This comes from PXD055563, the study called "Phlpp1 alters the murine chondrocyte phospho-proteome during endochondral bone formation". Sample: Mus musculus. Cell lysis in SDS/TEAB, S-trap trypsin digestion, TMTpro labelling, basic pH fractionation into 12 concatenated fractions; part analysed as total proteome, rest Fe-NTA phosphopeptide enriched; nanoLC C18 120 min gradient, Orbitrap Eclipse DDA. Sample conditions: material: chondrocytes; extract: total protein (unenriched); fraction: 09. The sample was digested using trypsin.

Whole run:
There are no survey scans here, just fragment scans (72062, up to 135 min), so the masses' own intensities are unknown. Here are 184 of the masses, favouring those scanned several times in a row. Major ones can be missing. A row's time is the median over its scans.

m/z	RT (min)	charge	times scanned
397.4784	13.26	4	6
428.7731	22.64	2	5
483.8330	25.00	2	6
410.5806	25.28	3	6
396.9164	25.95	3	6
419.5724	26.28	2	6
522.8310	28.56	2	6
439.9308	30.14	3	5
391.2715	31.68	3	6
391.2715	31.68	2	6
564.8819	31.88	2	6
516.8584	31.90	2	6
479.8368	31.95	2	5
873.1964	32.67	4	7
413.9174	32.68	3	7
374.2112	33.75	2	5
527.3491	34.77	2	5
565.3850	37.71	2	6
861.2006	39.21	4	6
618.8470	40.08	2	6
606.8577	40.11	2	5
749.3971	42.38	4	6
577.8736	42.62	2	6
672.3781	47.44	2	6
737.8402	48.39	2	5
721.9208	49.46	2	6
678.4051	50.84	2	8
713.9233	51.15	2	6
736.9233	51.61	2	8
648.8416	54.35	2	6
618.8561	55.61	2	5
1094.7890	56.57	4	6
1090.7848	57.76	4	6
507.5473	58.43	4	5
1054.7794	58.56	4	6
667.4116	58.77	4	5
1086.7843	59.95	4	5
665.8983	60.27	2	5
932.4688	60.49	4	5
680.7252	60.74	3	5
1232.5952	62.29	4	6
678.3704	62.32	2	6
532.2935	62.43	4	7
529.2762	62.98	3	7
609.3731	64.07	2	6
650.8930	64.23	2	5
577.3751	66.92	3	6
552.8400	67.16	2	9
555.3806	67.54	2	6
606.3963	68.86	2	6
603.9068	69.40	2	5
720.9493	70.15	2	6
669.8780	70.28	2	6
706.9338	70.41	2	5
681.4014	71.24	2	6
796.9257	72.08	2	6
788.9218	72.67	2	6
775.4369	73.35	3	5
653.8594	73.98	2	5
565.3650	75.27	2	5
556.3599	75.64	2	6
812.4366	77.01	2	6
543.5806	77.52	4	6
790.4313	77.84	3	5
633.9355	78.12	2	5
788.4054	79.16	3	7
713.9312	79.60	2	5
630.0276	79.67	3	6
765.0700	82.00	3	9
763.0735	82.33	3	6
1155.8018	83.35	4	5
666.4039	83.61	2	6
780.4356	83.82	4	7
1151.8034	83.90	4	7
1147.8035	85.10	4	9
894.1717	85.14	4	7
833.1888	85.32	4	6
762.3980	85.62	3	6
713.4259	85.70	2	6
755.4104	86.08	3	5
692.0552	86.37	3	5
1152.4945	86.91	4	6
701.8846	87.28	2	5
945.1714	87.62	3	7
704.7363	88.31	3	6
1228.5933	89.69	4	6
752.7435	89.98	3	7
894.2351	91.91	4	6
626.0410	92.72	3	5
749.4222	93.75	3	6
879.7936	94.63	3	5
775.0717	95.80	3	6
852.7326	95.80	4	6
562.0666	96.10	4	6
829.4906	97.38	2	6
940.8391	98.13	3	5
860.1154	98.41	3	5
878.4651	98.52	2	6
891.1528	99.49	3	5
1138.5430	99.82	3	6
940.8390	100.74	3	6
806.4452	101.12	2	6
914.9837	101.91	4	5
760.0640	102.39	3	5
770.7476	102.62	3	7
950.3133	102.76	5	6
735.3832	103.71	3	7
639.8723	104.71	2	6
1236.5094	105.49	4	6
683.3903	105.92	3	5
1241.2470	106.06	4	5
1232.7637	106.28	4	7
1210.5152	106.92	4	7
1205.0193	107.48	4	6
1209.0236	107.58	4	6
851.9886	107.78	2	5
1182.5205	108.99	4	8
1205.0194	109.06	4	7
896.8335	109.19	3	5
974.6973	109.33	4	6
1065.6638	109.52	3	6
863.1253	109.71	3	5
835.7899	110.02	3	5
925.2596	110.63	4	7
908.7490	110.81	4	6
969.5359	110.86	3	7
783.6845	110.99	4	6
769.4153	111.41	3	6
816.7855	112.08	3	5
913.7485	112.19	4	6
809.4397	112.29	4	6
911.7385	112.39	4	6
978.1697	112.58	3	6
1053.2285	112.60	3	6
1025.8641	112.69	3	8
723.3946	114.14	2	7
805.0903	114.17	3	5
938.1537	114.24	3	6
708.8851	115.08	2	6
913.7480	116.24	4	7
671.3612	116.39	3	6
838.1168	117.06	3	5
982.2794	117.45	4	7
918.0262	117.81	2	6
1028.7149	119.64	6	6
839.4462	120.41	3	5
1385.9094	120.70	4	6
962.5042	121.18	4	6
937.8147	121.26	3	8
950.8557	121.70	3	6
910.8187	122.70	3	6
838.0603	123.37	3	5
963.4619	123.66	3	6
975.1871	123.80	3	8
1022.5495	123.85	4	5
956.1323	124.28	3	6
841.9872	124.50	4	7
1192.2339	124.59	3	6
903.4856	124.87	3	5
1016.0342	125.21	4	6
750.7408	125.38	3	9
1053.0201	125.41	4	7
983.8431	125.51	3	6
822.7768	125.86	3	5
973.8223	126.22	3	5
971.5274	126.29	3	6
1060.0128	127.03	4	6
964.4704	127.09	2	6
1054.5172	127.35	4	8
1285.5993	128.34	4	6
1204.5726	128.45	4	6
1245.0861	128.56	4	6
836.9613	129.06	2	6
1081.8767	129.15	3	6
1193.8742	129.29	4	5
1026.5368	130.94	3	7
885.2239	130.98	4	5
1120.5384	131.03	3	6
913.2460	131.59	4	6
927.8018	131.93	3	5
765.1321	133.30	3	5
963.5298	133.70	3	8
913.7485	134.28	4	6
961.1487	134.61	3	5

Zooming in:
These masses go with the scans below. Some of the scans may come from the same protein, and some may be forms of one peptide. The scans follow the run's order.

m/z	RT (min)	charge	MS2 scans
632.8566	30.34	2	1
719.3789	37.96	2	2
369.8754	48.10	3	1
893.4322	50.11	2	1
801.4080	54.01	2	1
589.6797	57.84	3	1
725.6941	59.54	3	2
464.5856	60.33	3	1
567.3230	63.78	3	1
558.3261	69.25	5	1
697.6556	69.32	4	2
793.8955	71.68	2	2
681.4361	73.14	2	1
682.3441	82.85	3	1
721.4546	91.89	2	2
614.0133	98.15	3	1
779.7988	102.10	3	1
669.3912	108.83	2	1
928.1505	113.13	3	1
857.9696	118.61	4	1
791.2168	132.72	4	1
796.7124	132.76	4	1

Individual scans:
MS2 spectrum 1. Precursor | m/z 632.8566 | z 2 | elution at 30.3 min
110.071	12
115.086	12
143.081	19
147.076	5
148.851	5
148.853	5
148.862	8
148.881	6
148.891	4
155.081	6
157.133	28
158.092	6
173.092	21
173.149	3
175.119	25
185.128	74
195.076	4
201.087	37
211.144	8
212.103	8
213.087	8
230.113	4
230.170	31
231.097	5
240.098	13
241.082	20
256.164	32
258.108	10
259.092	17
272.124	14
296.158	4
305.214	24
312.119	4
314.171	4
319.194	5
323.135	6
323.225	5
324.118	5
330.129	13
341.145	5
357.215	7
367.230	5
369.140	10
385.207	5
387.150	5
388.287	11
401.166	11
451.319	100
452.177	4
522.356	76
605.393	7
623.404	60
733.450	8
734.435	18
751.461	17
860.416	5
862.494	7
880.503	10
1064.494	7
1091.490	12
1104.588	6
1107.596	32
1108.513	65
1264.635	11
Peak assignments: 115.086 (internal AA-CO), 143.081 (internal AA), 155.081 (internal TA-H2O), 157.133 (a2), 173.092 (internal TA), 185.128 (b2), 201.087 (internal AE), 212.103 (internal QT-H2O), 230.113 (internal QT), 231.097 (internal EE-CO), 240.098 (internal EQ-H2O), 241.082 (internal EE-H2O), 256.164 (b3), 258.108 (internal EQ), 259.092 (internal EE), 272.124 (internal AAE), 305.214 (intact tag), 312.119 (internal AEE-H2O), 330.129 (internal AEE), 357.215 (a4), 367.230 (y4-H2O^2), 369.140 (internal EEQ-H2O), 385.207 (b4), 387.150 (internal EEQ), 401.166 (internal AAEE), 451.319 (y1), 522.356 (y2), 605.393 (y3-H2O), 623.404 (y3), 733.450 (y4-H2O), 734.435 (y4-NH3), 751.461 (y4), 862.494 (y5-H2O), 880.503 (y5)
Candidate sequences:
- IAAEEQTAK[TMTpro], almost certain

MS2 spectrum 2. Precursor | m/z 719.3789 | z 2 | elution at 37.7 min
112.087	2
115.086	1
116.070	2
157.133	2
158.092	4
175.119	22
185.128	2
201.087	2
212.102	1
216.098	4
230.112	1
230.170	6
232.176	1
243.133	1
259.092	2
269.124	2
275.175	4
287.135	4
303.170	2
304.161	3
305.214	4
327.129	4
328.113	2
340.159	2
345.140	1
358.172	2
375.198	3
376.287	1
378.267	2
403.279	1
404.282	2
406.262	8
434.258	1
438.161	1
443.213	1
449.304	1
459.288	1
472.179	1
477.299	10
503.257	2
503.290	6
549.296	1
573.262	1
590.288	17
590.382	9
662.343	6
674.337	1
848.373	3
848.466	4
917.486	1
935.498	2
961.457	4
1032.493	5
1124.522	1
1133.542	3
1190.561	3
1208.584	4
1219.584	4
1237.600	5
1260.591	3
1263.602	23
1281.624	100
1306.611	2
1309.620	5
Peak assignments: 112.087 (imm. R-NH3), 158.092 (y1-NH3), 175.119 (y1), 287.135 (y2-NH3), 304.161 (y2), 305.214 (intact tag), 327.129 (internal ESQ-H2O), 345.140 (internal ESQ), 358.172 (y3-NH3), 375.198 (y3), 378.267 (a1), 406.262 (b1), 443.213 (internal AIEE), 449.304 (a2), 459.288 (b2-H2O), 477.299 (b2), 503.257 (y4), 573.262 (y5-NH3), 590.288 (y5), 590.382 (b3), 848.373 (y7), 848.466 (b5), 917.486 (b6-H2O), 935.498 (b6), 961.457 (y8), 1032.493 (y9)
Candidate sequences:
- [TMTpro]-TAIEESQAER, almost certain

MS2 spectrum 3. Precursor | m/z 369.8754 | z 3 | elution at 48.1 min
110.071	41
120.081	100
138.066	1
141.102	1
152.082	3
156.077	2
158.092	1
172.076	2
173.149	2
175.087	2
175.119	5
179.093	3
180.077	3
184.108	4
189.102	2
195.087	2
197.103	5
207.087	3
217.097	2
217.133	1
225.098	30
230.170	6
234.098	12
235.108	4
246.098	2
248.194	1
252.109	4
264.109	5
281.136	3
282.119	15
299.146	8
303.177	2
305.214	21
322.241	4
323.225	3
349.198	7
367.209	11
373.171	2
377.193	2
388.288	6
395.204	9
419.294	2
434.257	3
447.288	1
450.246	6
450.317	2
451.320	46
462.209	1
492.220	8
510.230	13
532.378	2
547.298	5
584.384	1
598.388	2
Peak assignments: 110.071 (imm. H), 120.081 (imm. F), 189.102 (b4-H2O^2), 197.103 (a2), 207.087 (b2-H2O), 225.098 (b2), 264.109 (b3-H2O), 282.119 (b3), 305.214 (intact tag), 367.209 (a4), 373.171 (internal SGID), 377.193 (b4-H2O), 395.204 (b4), 451.320 (y1), 492.220 (b5-H2O), 510.230 (b5), 598.388 (y2)
Candidate sequences:
- HSGIDFK[TMTpro], almost certain

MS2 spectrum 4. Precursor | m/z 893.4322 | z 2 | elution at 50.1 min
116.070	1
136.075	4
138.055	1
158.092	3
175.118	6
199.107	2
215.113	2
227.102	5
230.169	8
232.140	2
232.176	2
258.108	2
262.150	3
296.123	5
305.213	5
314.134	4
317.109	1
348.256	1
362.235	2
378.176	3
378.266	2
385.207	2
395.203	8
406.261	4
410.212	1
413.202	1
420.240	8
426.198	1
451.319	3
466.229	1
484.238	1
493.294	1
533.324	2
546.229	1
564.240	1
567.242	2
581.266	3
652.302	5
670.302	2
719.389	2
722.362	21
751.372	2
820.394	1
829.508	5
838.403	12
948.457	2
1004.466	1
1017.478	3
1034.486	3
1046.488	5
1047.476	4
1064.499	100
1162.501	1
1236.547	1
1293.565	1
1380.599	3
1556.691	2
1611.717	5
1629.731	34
Peak assignments: 136.075 (imm. Y), 158.092 (y1-NH3), 175.118 (y1), 199.107 (internal PE-CO), 215.113 (y2-NH3), 227.102 (internal PE), 232.140 (y2), 258.108 (internal AGE), 296.123 (internal PES-H2O), 305.213 (intact tag), 314.134 (internal PES), 317.109 (internal SGGD), 378.176 (y3-NH3), 378.266 (a1), 395.203 (y3), 406.261 (b1), 413.202 (internal PESV), 484.238 (internal PESVA), 493.294 (b2), 564.240 (y5-NH3), 581.266 (y5), 652.302 (y6), 722.362 (b5), 751.372 (y7), 820.394 (y8-H2O), 838.403 (y8), 948.457 (b7), 1017.478 (b8-H2O), 1046.488 (y10-H2O), 1047.476 (y10-NH3), 1064.499 (y10), 1162.501 (y11-NH3), 1236.547 (y12), 1293.565 (y13), 1380.599 (y14)
Candidate sequences:
- [TMTpro]-TSGGDPESVAGEYGR, almost certain

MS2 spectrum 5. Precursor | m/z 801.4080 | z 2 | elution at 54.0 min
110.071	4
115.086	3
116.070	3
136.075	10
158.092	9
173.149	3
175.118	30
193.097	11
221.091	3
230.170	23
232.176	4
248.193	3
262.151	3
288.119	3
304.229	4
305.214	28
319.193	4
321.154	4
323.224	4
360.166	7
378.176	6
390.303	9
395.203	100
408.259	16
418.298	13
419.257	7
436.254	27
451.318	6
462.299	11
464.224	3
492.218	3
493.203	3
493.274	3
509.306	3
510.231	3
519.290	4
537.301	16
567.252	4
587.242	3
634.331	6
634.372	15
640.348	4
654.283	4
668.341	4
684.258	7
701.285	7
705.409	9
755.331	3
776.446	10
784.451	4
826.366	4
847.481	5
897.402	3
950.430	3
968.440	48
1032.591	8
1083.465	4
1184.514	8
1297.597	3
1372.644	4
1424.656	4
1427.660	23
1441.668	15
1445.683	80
Peak assignments: 136.075 (imm. Y), 158.092 (y1-NH3), 175.118 (y1), 193.097 (internal GY-CO), 221.091 (internal GY), 288.119 (internal TN[Deamidated]A), 305.214 (intact tag), 321.154 (y2-NH3), 390.303 (a1), 395.203 (y3), 418.298 (b1), 492.218 (y4-H2O), 493.203 (y4-NH3), 510.231 (y4), 567.252 (y5), 634.372 (b3), 654.283 (y6), 705.409 (b4), 755.331 (y7), 776.446 (b5), 826.366 (y8), 847.481 (b6), 897.402 (y9), 950.430 (y10-H2O), 968.440 (y10), 1083.465 (y11), 1184.514 (y12)
Candidate sequences:
- [TMTpro]-LTN[Deamidated]AAATSGDGYR, almost certain

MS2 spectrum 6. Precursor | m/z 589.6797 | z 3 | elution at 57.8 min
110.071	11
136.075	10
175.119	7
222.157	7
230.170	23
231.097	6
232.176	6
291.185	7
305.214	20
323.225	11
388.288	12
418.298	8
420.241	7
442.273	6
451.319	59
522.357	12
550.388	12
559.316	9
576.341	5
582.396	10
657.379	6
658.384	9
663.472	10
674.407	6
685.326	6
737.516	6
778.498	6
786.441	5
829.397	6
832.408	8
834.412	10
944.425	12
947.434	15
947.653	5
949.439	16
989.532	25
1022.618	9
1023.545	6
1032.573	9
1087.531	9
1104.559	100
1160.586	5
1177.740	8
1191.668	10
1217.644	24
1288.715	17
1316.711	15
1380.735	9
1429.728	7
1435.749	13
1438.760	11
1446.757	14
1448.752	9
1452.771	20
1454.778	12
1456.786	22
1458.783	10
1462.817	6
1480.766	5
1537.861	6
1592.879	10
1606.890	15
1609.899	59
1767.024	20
Peak assignments: 305.214 (intact tag), 420.241 (b1), 451.319 (y1), 550.388 (y2), 559.316 (b2-NH3), 576.341 (b2), 658.384 (b3-NH3), 663.472 (y3), 778.498 (y4), 786.441 (b4-NH3), 989.532 (b6), 1087.531 (b7-NH3), 1104.559 (b7), 1217.644 (b8), 1288.715 (a9), 1316.711 (b9), 1767.024 (precursor)
Candidate sequences:
- [TMTpro]-DRVQADDLVK[TMTpro], almost certain

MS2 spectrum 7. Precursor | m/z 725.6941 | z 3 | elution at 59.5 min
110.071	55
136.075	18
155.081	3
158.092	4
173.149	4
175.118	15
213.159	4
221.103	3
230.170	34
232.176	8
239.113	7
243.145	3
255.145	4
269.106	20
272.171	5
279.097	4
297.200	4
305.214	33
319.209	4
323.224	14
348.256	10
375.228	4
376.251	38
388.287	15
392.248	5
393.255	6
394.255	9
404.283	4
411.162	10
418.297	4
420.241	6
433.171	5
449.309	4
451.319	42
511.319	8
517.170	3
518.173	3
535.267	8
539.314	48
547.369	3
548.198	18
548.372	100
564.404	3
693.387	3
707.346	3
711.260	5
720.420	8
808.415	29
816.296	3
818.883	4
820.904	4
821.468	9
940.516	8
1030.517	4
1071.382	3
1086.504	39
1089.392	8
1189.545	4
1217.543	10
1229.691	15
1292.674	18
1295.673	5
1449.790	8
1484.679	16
Peak assignments: 110.071 (imm. H), 136.075 (imm. Y), 155.081 (internal PG), 221.103 (internal HT-H2O), 239.113 (internal HT), 269.106 (internal MH), 279.097 (internal DY), 305.214 (intact tag), 348.256 (a1), 376.251 (b1), 411.162 (internal HTGD), 433.171 (internal YPGD), 451.319 (y1), 511.319 (a2), 539.314 (b2), 548.198 (internal PGDYD), 548.372 (y2), 693.387 (b4), 720.420 (y4), 808.415 (b5), 818.883 (y12^2), 821.468 (y5), 940.516 (y6-H2O), 1086.504 (b7), 1189.545 (a8), 1217.543 (b8)
Candidate sequences:
- [TMTpro]-AYPGDYDMHTGDPK[TMTpro], almost certain

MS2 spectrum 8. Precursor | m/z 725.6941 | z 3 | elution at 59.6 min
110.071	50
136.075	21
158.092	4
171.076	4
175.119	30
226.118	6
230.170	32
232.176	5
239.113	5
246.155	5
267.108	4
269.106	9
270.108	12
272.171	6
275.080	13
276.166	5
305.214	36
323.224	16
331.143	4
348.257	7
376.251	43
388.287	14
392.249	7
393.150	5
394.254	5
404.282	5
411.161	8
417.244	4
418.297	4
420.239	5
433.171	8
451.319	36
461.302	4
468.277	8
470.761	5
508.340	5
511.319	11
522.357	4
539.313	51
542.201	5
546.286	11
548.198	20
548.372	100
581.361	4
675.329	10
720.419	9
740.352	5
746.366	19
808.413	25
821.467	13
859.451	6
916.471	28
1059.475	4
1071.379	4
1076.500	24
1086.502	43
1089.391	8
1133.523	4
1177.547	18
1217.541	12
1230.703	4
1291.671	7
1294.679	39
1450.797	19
The same precursor as scan 7 and at about the same time. Shared peaks include that scan's b2, b5, b7, b8, y1, y2, y4 and y5.
Peak assignments: 110.071 (imm. H), 136.075 (imm. Y), 239.113 (internal HT), 269.106 (internal MH), 270.108 (internal PGD), 305.214 (intact tag), 348.257 (a1), 376.251 (b1), 411.161 (internal HTGD), 433.171 (internal YPGD), 451.319 (y1), 470.761 (y6-H2O^2), 511.319 (a2), 539.313 (b2), 548.198 (internal PGDYD), 548.372 (y2), 675.329 (y9-H2O^2), 720.419 (y4), 808.413 (b5), 821.467 (y5), 1086.502 (b7), 1217.541 (b8)
Candidate sequences:
- [TMTpro]-AYPGDYDMHTGDPK[TMTpro], almost certain

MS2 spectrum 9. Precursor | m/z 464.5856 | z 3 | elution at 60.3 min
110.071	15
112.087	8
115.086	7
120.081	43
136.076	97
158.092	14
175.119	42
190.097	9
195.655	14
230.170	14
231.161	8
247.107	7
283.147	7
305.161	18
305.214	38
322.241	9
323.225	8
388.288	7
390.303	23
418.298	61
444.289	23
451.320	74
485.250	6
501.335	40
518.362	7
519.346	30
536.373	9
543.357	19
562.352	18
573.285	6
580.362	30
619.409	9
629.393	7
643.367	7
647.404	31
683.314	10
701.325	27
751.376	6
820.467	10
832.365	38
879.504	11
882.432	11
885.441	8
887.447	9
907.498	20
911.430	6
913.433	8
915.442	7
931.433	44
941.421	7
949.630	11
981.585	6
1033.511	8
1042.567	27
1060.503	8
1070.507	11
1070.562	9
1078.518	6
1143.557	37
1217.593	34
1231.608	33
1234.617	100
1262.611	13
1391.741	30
Peak assignments: 112.087 (imm. R-NH3), 120.081 (imm. F), 136.076 (imm. Y), 158.092 (y1-NH3), 175.119 (y1), 231.161 (b1^2), 305.161 (y2-NH3), 305.214 (intact tag), 485.250 (y3), 543.357 (b2-NH3), 683.314 (y5-H2O), 701.325 (y5), 820.467 (b4), 832.365 (y6), 879.504 (a5), 907.498 (b5), 931.433 (y7), 1042.567 (a6), 1070.562 (b6), 1391.741 (precursor)
Candidate sequences:
- [TMTpro]-RVMESYFR, almost certain

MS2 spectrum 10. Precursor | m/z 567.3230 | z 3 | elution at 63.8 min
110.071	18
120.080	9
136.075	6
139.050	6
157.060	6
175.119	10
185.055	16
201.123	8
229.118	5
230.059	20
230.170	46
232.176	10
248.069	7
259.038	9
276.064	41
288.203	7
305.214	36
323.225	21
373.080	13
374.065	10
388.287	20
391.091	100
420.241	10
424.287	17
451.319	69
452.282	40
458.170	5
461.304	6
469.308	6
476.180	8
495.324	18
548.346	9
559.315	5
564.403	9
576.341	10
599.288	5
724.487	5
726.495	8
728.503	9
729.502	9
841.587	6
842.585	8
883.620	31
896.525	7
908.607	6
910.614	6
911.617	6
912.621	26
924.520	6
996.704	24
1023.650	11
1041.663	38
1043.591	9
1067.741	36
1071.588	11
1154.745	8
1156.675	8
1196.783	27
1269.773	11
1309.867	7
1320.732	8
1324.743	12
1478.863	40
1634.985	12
Peak assignments: 248.069 (a2), 276.064 (b2), 305.214 (intact tag), 373.080 (b3-H2O), 391.091 (b3), 451.319 (y1), 883.620 (y2), 996.704 (y3), 1067.741 (y4), 1196.783 (y5), 1309.867 (y6)
Candidate sequences:
- C[Carbamidomethyl]DDLEALK[TMTpro]K[TMTpro], almost certain

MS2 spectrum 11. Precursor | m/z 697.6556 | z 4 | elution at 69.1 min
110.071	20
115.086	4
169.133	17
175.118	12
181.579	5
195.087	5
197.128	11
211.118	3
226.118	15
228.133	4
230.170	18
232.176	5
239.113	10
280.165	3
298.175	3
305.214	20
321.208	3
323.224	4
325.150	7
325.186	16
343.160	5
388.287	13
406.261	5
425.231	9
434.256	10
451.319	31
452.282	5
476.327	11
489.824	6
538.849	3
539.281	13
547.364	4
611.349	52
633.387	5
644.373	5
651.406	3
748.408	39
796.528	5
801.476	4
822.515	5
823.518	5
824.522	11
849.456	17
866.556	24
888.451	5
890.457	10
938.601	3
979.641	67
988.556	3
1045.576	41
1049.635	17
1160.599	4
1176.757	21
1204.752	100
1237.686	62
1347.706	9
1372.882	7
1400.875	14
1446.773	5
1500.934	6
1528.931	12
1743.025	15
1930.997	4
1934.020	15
Peak assignments: 110.071 (imm. H), 169.133 (internal PV-CO), 197.128 (internal PV), 211.118 (internal TH-CO), 226.118 (internal PQ), 228.133 (internal VQ), 239.113 (internal TH), 280.165 (internal PVT-H2O), 298.175 (internal PVT), 305.214 (intact tag), 325.186 (internal QPV), 343.160 (internal QVD), 406.261 (a1), 425.231 (y4^2), 434.256 (b1), 451.319 (y1), 538.849 (b4^2), 539.281 (internal PVQVD), 611.349 (y2), 651.406 (b6^2), 748.408 (y3), 849.456 (y4), 866.556 (b2), 979.641 (b3), 1045.576 (y6), 1160.599 (y7), 1176.757 (a5), 1204.752 (b5), 1372.882 (a7), 1400.875 (b7), 1500.934 (a8), 1528.931 (b8), 1743.025 (b10)
Candidate sequences:
- [TMTpro]-EK[TMTpro]LPQPVQVDPVTHC[Carbamidomethyl]K[TMTpro], almost certain

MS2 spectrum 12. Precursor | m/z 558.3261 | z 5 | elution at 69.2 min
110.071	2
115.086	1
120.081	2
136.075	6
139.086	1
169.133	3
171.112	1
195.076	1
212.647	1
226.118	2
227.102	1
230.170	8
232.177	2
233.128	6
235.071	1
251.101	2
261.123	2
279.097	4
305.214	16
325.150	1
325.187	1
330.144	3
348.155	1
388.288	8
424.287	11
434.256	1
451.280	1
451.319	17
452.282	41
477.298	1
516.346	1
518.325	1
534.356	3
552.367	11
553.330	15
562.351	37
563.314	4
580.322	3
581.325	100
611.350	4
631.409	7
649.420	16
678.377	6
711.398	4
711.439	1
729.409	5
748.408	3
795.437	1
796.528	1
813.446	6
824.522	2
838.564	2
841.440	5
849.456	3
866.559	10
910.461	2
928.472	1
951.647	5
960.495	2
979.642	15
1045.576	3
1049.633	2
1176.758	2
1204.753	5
The same neutral mass as scan 11, in a different charge state and at about the same time. The peaks in common include scan 11's b2, b3, b5, y1, y2, y3, y4 and y6.
Peak assignments: 110.071 (imm. H), 305.214 (intact tag), 434.256 (b1), 451.319 (y1), 611.350 (y2), 748.408 (y3), 838.564 (a2), 849.456 (y4), 866.559 (b2), 951.647 (a3), 979.642 (b3), 1045.576 (y6), 1176.758 (a5), 1204.753 (b5)
Candidate sequences:
- [TMTpro]-EK[TMTpro]LPQPVQVDPVTHC[Carbamidomethyl]K[TMTpro], almost certain

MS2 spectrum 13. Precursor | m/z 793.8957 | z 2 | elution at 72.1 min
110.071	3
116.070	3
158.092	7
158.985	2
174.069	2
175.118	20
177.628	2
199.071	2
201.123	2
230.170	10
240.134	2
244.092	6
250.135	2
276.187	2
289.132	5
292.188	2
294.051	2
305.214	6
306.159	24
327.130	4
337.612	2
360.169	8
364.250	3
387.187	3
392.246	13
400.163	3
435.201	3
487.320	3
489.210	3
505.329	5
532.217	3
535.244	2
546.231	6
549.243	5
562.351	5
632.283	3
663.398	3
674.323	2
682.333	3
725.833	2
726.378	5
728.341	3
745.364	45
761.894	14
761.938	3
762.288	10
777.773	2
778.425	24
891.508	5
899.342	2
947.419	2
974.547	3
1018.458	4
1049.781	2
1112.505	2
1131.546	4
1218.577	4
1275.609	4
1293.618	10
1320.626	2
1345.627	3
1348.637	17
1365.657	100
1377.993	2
Peak assignments: 158.092 (y1-NH3), 175.118 (y1), 289.132 (y2-NH3), 305.214 (intact tag), 306.159 (y2), 364.250 (a1), 387.187 (internal LGTD), 392.246 (b1), 435.201 (y3), 487.320 (b2-H2O), 505.329 (b2), 532.217 (y4-NH3), 549.243 (y4), 562.351 (b3), 632.283 (y5-CH4SO), 663.398 (b4), 745.364 (y6-CH4SO), 761.894 (precursor-CH4SO^2), 778.425 (b5), 891.508 (b6), 974.547 (b7-CH4SO), 1018.458 (y9-CH4SO), 1131.546 (y10-CH4SO)
Candidate sequences:
- [TMTpro]-SLGTDLM[Oxidation]NEMR, almost certain

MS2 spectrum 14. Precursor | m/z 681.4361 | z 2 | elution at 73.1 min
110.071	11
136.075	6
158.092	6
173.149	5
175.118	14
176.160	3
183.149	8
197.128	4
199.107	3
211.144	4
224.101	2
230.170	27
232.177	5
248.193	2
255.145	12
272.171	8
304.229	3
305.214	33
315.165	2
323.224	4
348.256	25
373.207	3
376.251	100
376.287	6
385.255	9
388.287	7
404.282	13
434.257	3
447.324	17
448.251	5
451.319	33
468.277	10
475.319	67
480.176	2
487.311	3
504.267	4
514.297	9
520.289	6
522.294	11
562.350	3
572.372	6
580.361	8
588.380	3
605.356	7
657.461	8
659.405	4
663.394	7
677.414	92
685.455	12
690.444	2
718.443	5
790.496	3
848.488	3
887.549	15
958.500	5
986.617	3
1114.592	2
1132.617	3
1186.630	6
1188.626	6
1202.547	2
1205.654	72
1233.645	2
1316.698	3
Peak assignments: 183.149 (internal PI-CO), 197.128 (internal VP), 211.144 (internal PI), 305.214 (intact tag), 348.256 (a1), 376.251 (b1), 447.324 (a2), 451.319 (y1), 475.319 (b2), 562.350 (y2-H2O), 572.372 (b3), 580.361 (y2), 657.461 (a4), 659.405 (y3-H2O), 677.414 (y3), 685.455 (b4), 790.496 (y4), 887.549 (y5), 986.617 (y6)
Candidate sequences:
- [TMTpro]-AVPIPEK[TMTpro], almost certain
Probable second peptide in the scan: [TMTpro]-VSNLEELPR/2 at m/z 680.89, with 175.118 (y1), 272.171 (y2), 385.255 (y3), 514.297 (y4), 605.356 (b3), 718.443 (b4)

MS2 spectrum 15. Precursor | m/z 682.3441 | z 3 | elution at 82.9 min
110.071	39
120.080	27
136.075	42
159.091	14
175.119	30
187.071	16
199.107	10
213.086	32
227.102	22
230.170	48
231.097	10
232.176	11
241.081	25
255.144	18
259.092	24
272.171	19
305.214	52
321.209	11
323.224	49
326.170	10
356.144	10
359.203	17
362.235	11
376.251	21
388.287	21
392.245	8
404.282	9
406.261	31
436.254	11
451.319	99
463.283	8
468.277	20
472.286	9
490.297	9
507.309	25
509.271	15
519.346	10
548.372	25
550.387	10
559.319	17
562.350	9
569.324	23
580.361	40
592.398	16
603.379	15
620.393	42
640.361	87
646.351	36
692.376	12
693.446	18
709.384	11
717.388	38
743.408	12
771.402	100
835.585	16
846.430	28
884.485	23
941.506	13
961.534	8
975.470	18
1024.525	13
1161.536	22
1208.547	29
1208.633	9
Peak assignments: 136.075 (imm. Y), 175.119 (y1), 255.144 (y2-NH3), 272.171 (y2), 305.214 (intact tag), 359.203 (y3), 468.277 (b1), 472.286 (y4), 559.319 (y5), 569.324 (b2), 640.361 (b3), 646.351 (y6), 717.388 (y7), 743.408 (a4), 771.402 (b4), 846.430 (y8), 884.485 (b5), 941.506 (b6), 975.470 (y9), 1161.536 (y11)
Candidate sequences:
- [TMTpro]-YTAMLGEEEASSISPR, almost certain

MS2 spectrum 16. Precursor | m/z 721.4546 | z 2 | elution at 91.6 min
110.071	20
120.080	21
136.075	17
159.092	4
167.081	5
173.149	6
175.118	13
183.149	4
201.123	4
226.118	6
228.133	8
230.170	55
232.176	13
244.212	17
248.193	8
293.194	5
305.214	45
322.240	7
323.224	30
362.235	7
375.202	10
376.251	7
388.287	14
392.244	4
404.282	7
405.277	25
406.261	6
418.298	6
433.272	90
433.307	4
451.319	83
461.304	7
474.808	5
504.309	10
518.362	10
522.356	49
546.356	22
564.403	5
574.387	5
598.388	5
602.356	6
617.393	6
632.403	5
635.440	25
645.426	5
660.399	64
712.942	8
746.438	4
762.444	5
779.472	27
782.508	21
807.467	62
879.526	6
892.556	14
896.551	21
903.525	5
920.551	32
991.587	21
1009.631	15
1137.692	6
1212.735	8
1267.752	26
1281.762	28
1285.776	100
Peak assignments: 120.080 (imm. F), 228.133 (internal LN), 305.214 (intact tag), 375.202 (internal LNF), 405.277 (a1), 433.272 (b1), 433.307 (y1-H2O), 451.319 (y1), 518.362 (a2), 522.356 (y2), 546.356 (b2), 632.403 (a3), 635.440 (y3), 660.399 (b3), 712.942 (precursor-NH3^2), 779.472 (a4), 782.508 (y4), 807.467 (b4), 879.526 (y5-NH3), 892.556 (a5), 896.551 (y5), 903.525 (b5-NH3), 920.551 (b5), 991.587 (b6), 1009.631 (y6)
Candidate sequences:
- [TMTpro]-QLNFLAK[TMTpro], almost certain

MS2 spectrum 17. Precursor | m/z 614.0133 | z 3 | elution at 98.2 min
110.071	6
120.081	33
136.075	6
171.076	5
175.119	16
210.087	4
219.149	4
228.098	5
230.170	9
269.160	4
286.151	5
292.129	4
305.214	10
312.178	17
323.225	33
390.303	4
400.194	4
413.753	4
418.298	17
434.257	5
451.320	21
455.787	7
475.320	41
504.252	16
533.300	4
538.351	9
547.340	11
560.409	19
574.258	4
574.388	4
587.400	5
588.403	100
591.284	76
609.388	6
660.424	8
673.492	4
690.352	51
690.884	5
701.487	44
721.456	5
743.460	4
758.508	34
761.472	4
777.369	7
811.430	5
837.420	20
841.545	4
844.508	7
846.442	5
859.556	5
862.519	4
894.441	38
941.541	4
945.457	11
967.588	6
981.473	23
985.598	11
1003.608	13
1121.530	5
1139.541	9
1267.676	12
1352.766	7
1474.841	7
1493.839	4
Peak assignments: 120.081 (imm. F), 175.119 (y1), 286.151 (y2-NH3), 292.129 (internal SGF), 305.214 (intact tag), 390.303 (a1), 400.194 (y3-NH3), 418.298 (b1), 475.320 (b2), 504.252 (y4), 560.409 (a3), 574.258 (y5-NH3), 588.403 (b3), 591.284 (y5), 673.492 (a4), 690.352 (y6), 701.487 (b4), 758.508 (b5), 837.420 (y7), 841.545 (b6-H2O), 859.556 (b6), 894.441 (y8), 981.473 (y9), 985.598 (b8-H2O), 1003.608 (b8), 1121.530 (y11-H2O), 1139.541 (y11)
Candidate sequences:
- [TMTpro]-LGLLGTSGFVSSNQR, almost certain
Probable second peptide in the scan: [TMTpro]-ELLTTLQEASK[TMTpro]/3 at m/z 614.37, with 451.320 (y1), 538.351 (y2), 547.340 (b2), 609.388 (y3), 660.424 (b3), 761.472 (b4), 862.519 (b5)

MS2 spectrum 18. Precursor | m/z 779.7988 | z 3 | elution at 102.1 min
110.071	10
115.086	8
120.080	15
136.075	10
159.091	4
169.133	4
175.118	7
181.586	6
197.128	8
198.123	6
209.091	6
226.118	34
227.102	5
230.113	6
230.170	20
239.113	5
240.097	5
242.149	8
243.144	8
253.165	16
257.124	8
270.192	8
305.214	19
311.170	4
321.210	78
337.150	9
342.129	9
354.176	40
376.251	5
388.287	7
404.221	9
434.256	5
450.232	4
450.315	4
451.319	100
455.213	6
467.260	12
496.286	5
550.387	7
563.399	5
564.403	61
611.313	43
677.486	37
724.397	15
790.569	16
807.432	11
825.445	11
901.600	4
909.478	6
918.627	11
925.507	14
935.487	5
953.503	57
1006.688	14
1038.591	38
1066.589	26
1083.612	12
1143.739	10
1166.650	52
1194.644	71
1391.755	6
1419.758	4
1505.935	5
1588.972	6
Peak assignments: 175.118 (b3-H2O^2), 198.123 (internal QP-CO), 209.091 (internal PE-H2O), 226.118 (internal QP), 227.102 (internal PE), 230.113 (internal TQ), 242.149 (internal QI), 253.165 (b2-NH3), 257.124 (internal QQ), 270.192 (b2), 305.214 (intact tag), 342.129 (internal PED), 354.176 (internal QPQ), 404.221 (b7-H2O^2), 451.319 (y1), 455.213 (internal PEDI), 467.260 (internal QIQP), 496.286 (b4), 564.403 (y2), 611.313 (b5), 677.486 (y3), 724.397 (b6), 790.569 (y4), 807.432 (b7-H2O), 825.445 (b7), 901.600 (y5-NH3), 918.627 (y5), 925.507 (a8), 935.487 (b8-H2O), 953.503 (b8), 1038.591 (a9), 1066.589 (b9), 1143.739 (y7), 1166.650 (a10), 1194.644 (b10), 1391.755 (a12), 1419.758 (b12)
Candidate sequences:
- LRPEDITQIQPQQLLLK[TMTpro], almost certain

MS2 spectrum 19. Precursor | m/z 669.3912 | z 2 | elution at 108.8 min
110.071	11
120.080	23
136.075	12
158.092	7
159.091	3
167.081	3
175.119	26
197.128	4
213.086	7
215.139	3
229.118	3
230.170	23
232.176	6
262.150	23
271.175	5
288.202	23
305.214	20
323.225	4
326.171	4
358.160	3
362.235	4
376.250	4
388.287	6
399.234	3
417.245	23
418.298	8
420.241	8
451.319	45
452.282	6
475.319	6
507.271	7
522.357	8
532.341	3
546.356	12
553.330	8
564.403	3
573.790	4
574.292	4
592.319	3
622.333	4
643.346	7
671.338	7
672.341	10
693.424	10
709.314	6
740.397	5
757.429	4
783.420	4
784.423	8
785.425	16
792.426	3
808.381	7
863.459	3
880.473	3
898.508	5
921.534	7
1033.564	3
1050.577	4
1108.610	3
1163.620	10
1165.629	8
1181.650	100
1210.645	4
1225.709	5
Peak assignments: 120.080 (imm. F), 158.092 (y1-NH3), 175.119 (y1), 271.175 (y2-NH3), 288.202 (y2), 305.214 (intact tag), 358.160 (internal LDE), 362.235 (b1), 399.234 (y3-H2O), 417.245 (y3), 475.319 (b2), 546.356 (b3), 693.424 (b4), 792.426 (y6), 863.459 (y7), 921.534 (b6), 1050.577 (b7)
Candidate sequences:
- [TMTpro]-GLAFLDELR, almost certain

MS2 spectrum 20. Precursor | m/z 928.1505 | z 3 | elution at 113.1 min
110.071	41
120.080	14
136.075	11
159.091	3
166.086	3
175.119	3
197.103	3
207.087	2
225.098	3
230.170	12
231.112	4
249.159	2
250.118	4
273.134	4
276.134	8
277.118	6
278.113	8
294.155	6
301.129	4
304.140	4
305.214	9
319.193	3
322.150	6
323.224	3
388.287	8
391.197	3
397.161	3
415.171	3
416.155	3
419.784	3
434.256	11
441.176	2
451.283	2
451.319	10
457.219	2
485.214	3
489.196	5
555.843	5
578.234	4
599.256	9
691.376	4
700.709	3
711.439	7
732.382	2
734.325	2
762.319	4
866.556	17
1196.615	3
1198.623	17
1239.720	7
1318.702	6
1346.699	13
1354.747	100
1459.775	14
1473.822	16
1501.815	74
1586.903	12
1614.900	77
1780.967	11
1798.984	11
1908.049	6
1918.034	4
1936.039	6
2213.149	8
Peak assignments: 110.071 (imm. H), 120.080 (imm. F), 136.075 (imm. Y), 166.086 (y1), 197.103 (internal SH-CO), 207.087 (internal SH-H2O), 225.098 (internal SH), 250.118 (internal YN-CO), 273.134 (internal HY-CO), 276.134 (y2-H2O), 277.118 (y2-NH3), 278.113 (internal YN), 301.129 (internal HY), 304.140 (internal PSH-H2O), 305.214 (intact tag), 322.150 (internal PSH), 391.197 (internal NYL), 415.171 (internal HYN), 434.256 (b1), 441.176 (internal YNY), 485.214 (internal PSHY), 489.196 (internal PFED), 555.843 (b4^2), 578.234 (internal HYNY), 599.256 (internal PSHYN), 762.319 (internal PSHYNY), 866.556 (b2), 1239.720 (b5), 1354.747 (b6), 1473.822 (a7), 1501.815 (b7), 1586.903 (a8), 1614.900 (b8), 1780.967 (b10-H2O), 1798.984 (b10), 1908.049 (a11), 1918.034 (b11-H2O), 1936.039 (b11), 2213.149 (b13)
Candidate sequences:
- [TMTpro]-EK[TMTpro]PFEDFLPSHYNYLQF, almost certain

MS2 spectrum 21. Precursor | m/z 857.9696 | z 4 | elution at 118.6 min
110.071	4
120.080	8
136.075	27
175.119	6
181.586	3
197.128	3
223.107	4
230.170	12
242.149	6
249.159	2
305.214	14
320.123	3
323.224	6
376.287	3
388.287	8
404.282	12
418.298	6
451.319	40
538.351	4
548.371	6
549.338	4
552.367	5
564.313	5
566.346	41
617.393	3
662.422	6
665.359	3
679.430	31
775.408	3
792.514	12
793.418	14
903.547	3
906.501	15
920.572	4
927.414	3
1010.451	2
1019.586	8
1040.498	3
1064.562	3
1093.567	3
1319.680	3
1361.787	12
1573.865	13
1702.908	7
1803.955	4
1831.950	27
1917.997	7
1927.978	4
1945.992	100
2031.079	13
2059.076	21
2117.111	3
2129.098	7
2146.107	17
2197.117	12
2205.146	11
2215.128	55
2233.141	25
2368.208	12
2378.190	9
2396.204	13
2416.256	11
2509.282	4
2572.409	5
Peak assignments: 136.075 (imm. Y), 242.149 (internal QL), 305.214 (intact tag), 376.287 (a1), 404.282 (b1), 451.319 (y1), 564.313 (b2), 566.346 (y2), 665.359 (b3), 679.430 (y3), 775.408 (b4-H2O), 792.514 (y4), 793.418 (b4), 903.547 (y5-NH3), 906.501 (b5), 920.572 (y5), 1019.586 (b6), 1064.562 (b16-H2O^2), 1361.787 (b9), 1573.865 (b11), 1702.908 (b12), 1803.955 (a13), 1831.950 (b13), 1917.997 (a14), 1927.978 (b14-H2O), 1945.992 (b14), 2031.079 (a15), 2059.076 (b15), 2129.098 (b16-NH3), 2146.107 (b16), 2205.146 (a17), 2215.128 (b17-H2O), 2233.141 (b17), 2368.208 (a18), 2378.190 (b18-H2O), 2396.204 (b18), 2509.282 (b19)
Candidate sequences:
- [TMTpro]-VC[Carbamidomethyl]TQLLVSRPDEENISSYLQLLDK[TMTpro], almost certain

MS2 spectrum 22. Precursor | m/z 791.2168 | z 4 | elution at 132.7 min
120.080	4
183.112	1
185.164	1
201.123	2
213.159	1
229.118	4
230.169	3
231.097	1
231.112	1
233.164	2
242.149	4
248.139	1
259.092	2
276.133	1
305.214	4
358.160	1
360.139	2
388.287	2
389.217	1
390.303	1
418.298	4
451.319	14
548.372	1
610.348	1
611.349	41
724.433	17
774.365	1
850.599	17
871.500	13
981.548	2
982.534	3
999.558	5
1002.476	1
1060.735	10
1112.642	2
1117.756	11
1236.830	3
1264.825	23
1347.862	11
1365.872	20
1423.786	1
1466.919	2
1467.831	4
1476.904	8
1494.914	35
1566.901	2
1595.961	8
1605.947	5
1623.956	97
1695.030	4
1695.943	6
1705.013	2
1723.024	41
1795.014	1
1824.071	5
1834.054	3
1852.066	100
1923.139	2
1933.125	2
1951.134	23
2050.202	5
Peak assignments: 120.080 (imm. F), 185.164 (internal VL-CO), 201.123 (internal EV-CO), 213.159 (internal VL), 229.118 (internal EV), 231.097 (internal TE), 242.149 (internal LQ), 248.139 (internal QF-CO), 259.092 (internal EE), 276.133 (internal QF), 305.214 (intact tag), 358.160 (internal EEV), 360.139 (internal TEE), 389.217 (internal LQF), 390.303 (a1), 418.298 (b1), 451.319 (y1), 611.349 (y2), 724.433 (y3), 850.599 (b2), 871.500 (y4), 982.534 (y5-NH3), 999.558 (y5), 1060.735 (b4), 1112.642 (y6), 1117.756 (b5), 1236.830 (a6), 1264.825 (b6), 1347.862 (b7-H2O), 1365.872 (b7), 1466.919 (a8), 1476.904 (b8-H2O), 1494.914 (b8), 1595.961 (a9), 1605.947 (b9-H2O), 1623.956 (b9), 1695.030 (a10), 1705.013 (b10-H2O), 1723.024 (b10), 1824.071 (a11), 1834.054 (b11-H2O), 1852.066 (b11), 1923.139 (a12), 1933.125 (b12-H2O), 1951.134 (b12), 2050.202 (b13)
Candidate sequences:
- [TMTpro]-IK[TMTpro]PLGFTEEVEVVLQFIC[Carbamidomethyl]K[TMTpro], almost certain

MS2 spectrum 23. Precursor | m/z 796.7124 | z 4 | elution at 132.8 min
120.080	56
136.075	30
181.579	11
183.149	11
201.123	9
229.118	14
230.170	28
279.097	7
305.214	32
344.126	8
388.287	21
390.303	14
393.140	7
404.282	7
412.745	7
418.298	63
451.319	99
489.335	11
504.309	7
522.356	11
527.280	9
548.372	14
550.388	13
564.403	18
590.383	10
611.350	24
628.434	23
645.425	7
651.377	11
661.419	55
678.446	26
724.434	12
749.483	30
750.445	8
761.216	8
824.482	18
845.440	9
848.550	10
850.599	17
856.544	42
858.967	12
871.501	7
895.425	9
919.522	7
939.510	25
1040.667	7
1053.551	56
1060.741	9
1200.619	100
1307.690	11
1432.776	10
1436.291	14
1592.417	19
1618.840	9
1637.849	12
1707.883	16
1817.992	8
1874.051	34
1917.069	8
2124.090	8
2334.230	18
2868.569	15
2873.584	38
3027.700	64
Peak assignments: 120.080 (imm. F), 305.214 (intact tag), 390.303 (a1), 418.298 (b1), 451.319 (y1), 522.356 (b4-NH3^2), 611.350 (y2), 724.434 (y3), 850.599 (b2), 871.501 (y4), 1053.551 (y15-H2O^2), 1060.741 (b4), 1592.417 (precursor^2), 1874.051 (b11), 2124.090 (y15), 2334.230 (y17)
Candidate sequences:
- [TMTpro]-IK[TMTpro]PLGFTEEVEVVLQFIC[Carbamidomethyl]K[TMTpro] with a sodium ion in place of a proton (+21.982 Da); the site is not settled, about even

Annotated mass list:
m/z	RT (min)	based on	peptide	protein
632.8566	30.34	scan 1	IAAEEQTAK[TMTpro]	Prkrip1
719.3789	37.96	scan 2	[TMTpro]-TAIEESQAER	P3h1
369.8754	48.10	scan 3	HSGIDFK[TMTpro]	Ilk
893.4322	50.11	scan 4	[TMTpro]-TSGGDPESVAGEYGR	Eif3l
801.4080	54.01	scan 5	[TMTpro]-LTN[Deamidated]AAATSGDGYR	P3h1
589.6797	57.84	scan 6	[TMTpro]-DRVQADDLVK[TMTpro]	P3h1
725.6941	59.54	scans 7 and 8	[TMTpro]-AYPGDYDMHTGDPK[TMTpro]	Eif3l
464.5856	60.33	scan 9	[TMTpro]-RVMESYFR	P3h1
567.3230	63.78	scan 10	C[Carbamidomethyl]DDLEALK[TMTpro]K[TMTpro]	Itgb1
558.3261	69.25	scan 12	[TMTpro]-EK[TMTpro]LPQPVQVDPVTHC[Carbamidomethyl]K[TMTpro]	Itgb1
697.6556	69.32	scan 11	[TMTpro]-EK[TMTpro]LPQPVQVDPVTHC[Carbamidomethyl]K[TMTpro]	Itgb1
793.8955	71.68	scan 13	[TMTpro]-SLGTDLM[Oxidation]NEMR	Itgb1
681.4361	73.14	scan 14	[TMTpro]-AVPIPEK[TMTpro]	Prkrip1
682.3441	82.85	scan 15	[TMTpro]-YTAMLGEEEASSISPR	P3h1
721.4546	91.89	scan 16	[TMTpro]-QLNFLAK[TMTpro]	Ilk
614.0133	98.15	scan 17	[TMTpro]-LGLLGTSGFVSSNQR	Samd4a
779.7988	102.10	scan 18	LRPEDITQIQPQQLLLK[TMTpro]	Itgb1
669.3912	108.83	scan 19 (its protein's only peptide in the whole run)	[TMTpro]-GLAFLDELR	Arid2 (rests on one peptide)
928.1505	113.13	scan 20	[TMTpro]-EK[TMTpro]PFEDFLPSHYNYLQF	P3h1
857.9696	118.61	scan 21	[TMTpro]-VC[Carbamidomethyl]TQLLVSRPDEENISSYLQLLDK[TMTpro]	Samd4a
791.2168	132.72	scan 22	[TMTpro]-IK[TMTpro]PLGFTEEVEVVLQFIC[Carbamidomethyl]K[TMTpro]	Itgb1
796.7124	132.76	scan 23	[TMTpro]-IK[TMTpro]PLGFTEEVEVVLQFIC[Carbamidomethyl]K[TMTpro] with a sodium ion in place of a proton (+21.982 Da); the site is not settled (only a guess)	Itgb1, if the peptide is right

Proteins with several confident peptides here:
- Scans 1 and 14: 2 peptides of PRKR-interacting protein 1 (Prkrip1, Q9CWV6). These scans cover residues 45-51 and 118-126 of its 186 residues.
- Scans 2, 5, 6, 9, 15 and 20: 6 peptides of Prolyl 3-hydroxylase 1 (P3h1, Q3V1T4). These scans cover residues 296-312, 347-362, 492-504, 550-557, 573-582 and 689-698 of its 739 residues.
- Scans 3 and 16: 2 peptides of Scaffold protein ILK (Ilk, O55222). These scans cover residues 185-198 of its 452 residues.
- Scans 4, 7 and 8: 2 peptides of Eukaryotic translation initiation factor 3 subunit L (Eif3l, Q8QZY1). These scans cover residues 18-31 and 248-262 of its 564 residues.
- Scans 10, 11, 12, 13, 18 and 22: 5 peptides of Integrin beta-1 (Itgb1, P09055). These scans cover residues 64-72, 106-122, 164-174, 445-463 and 677-692 of its 798 residues. Scan 23 may belong here too.
- Scans 17 and 21: 2 peptides of Protein Smaug homolog 1 (Samd4a, Q8CBY1). These scans cover residues 497-520 and 604-618 of its 711 residues.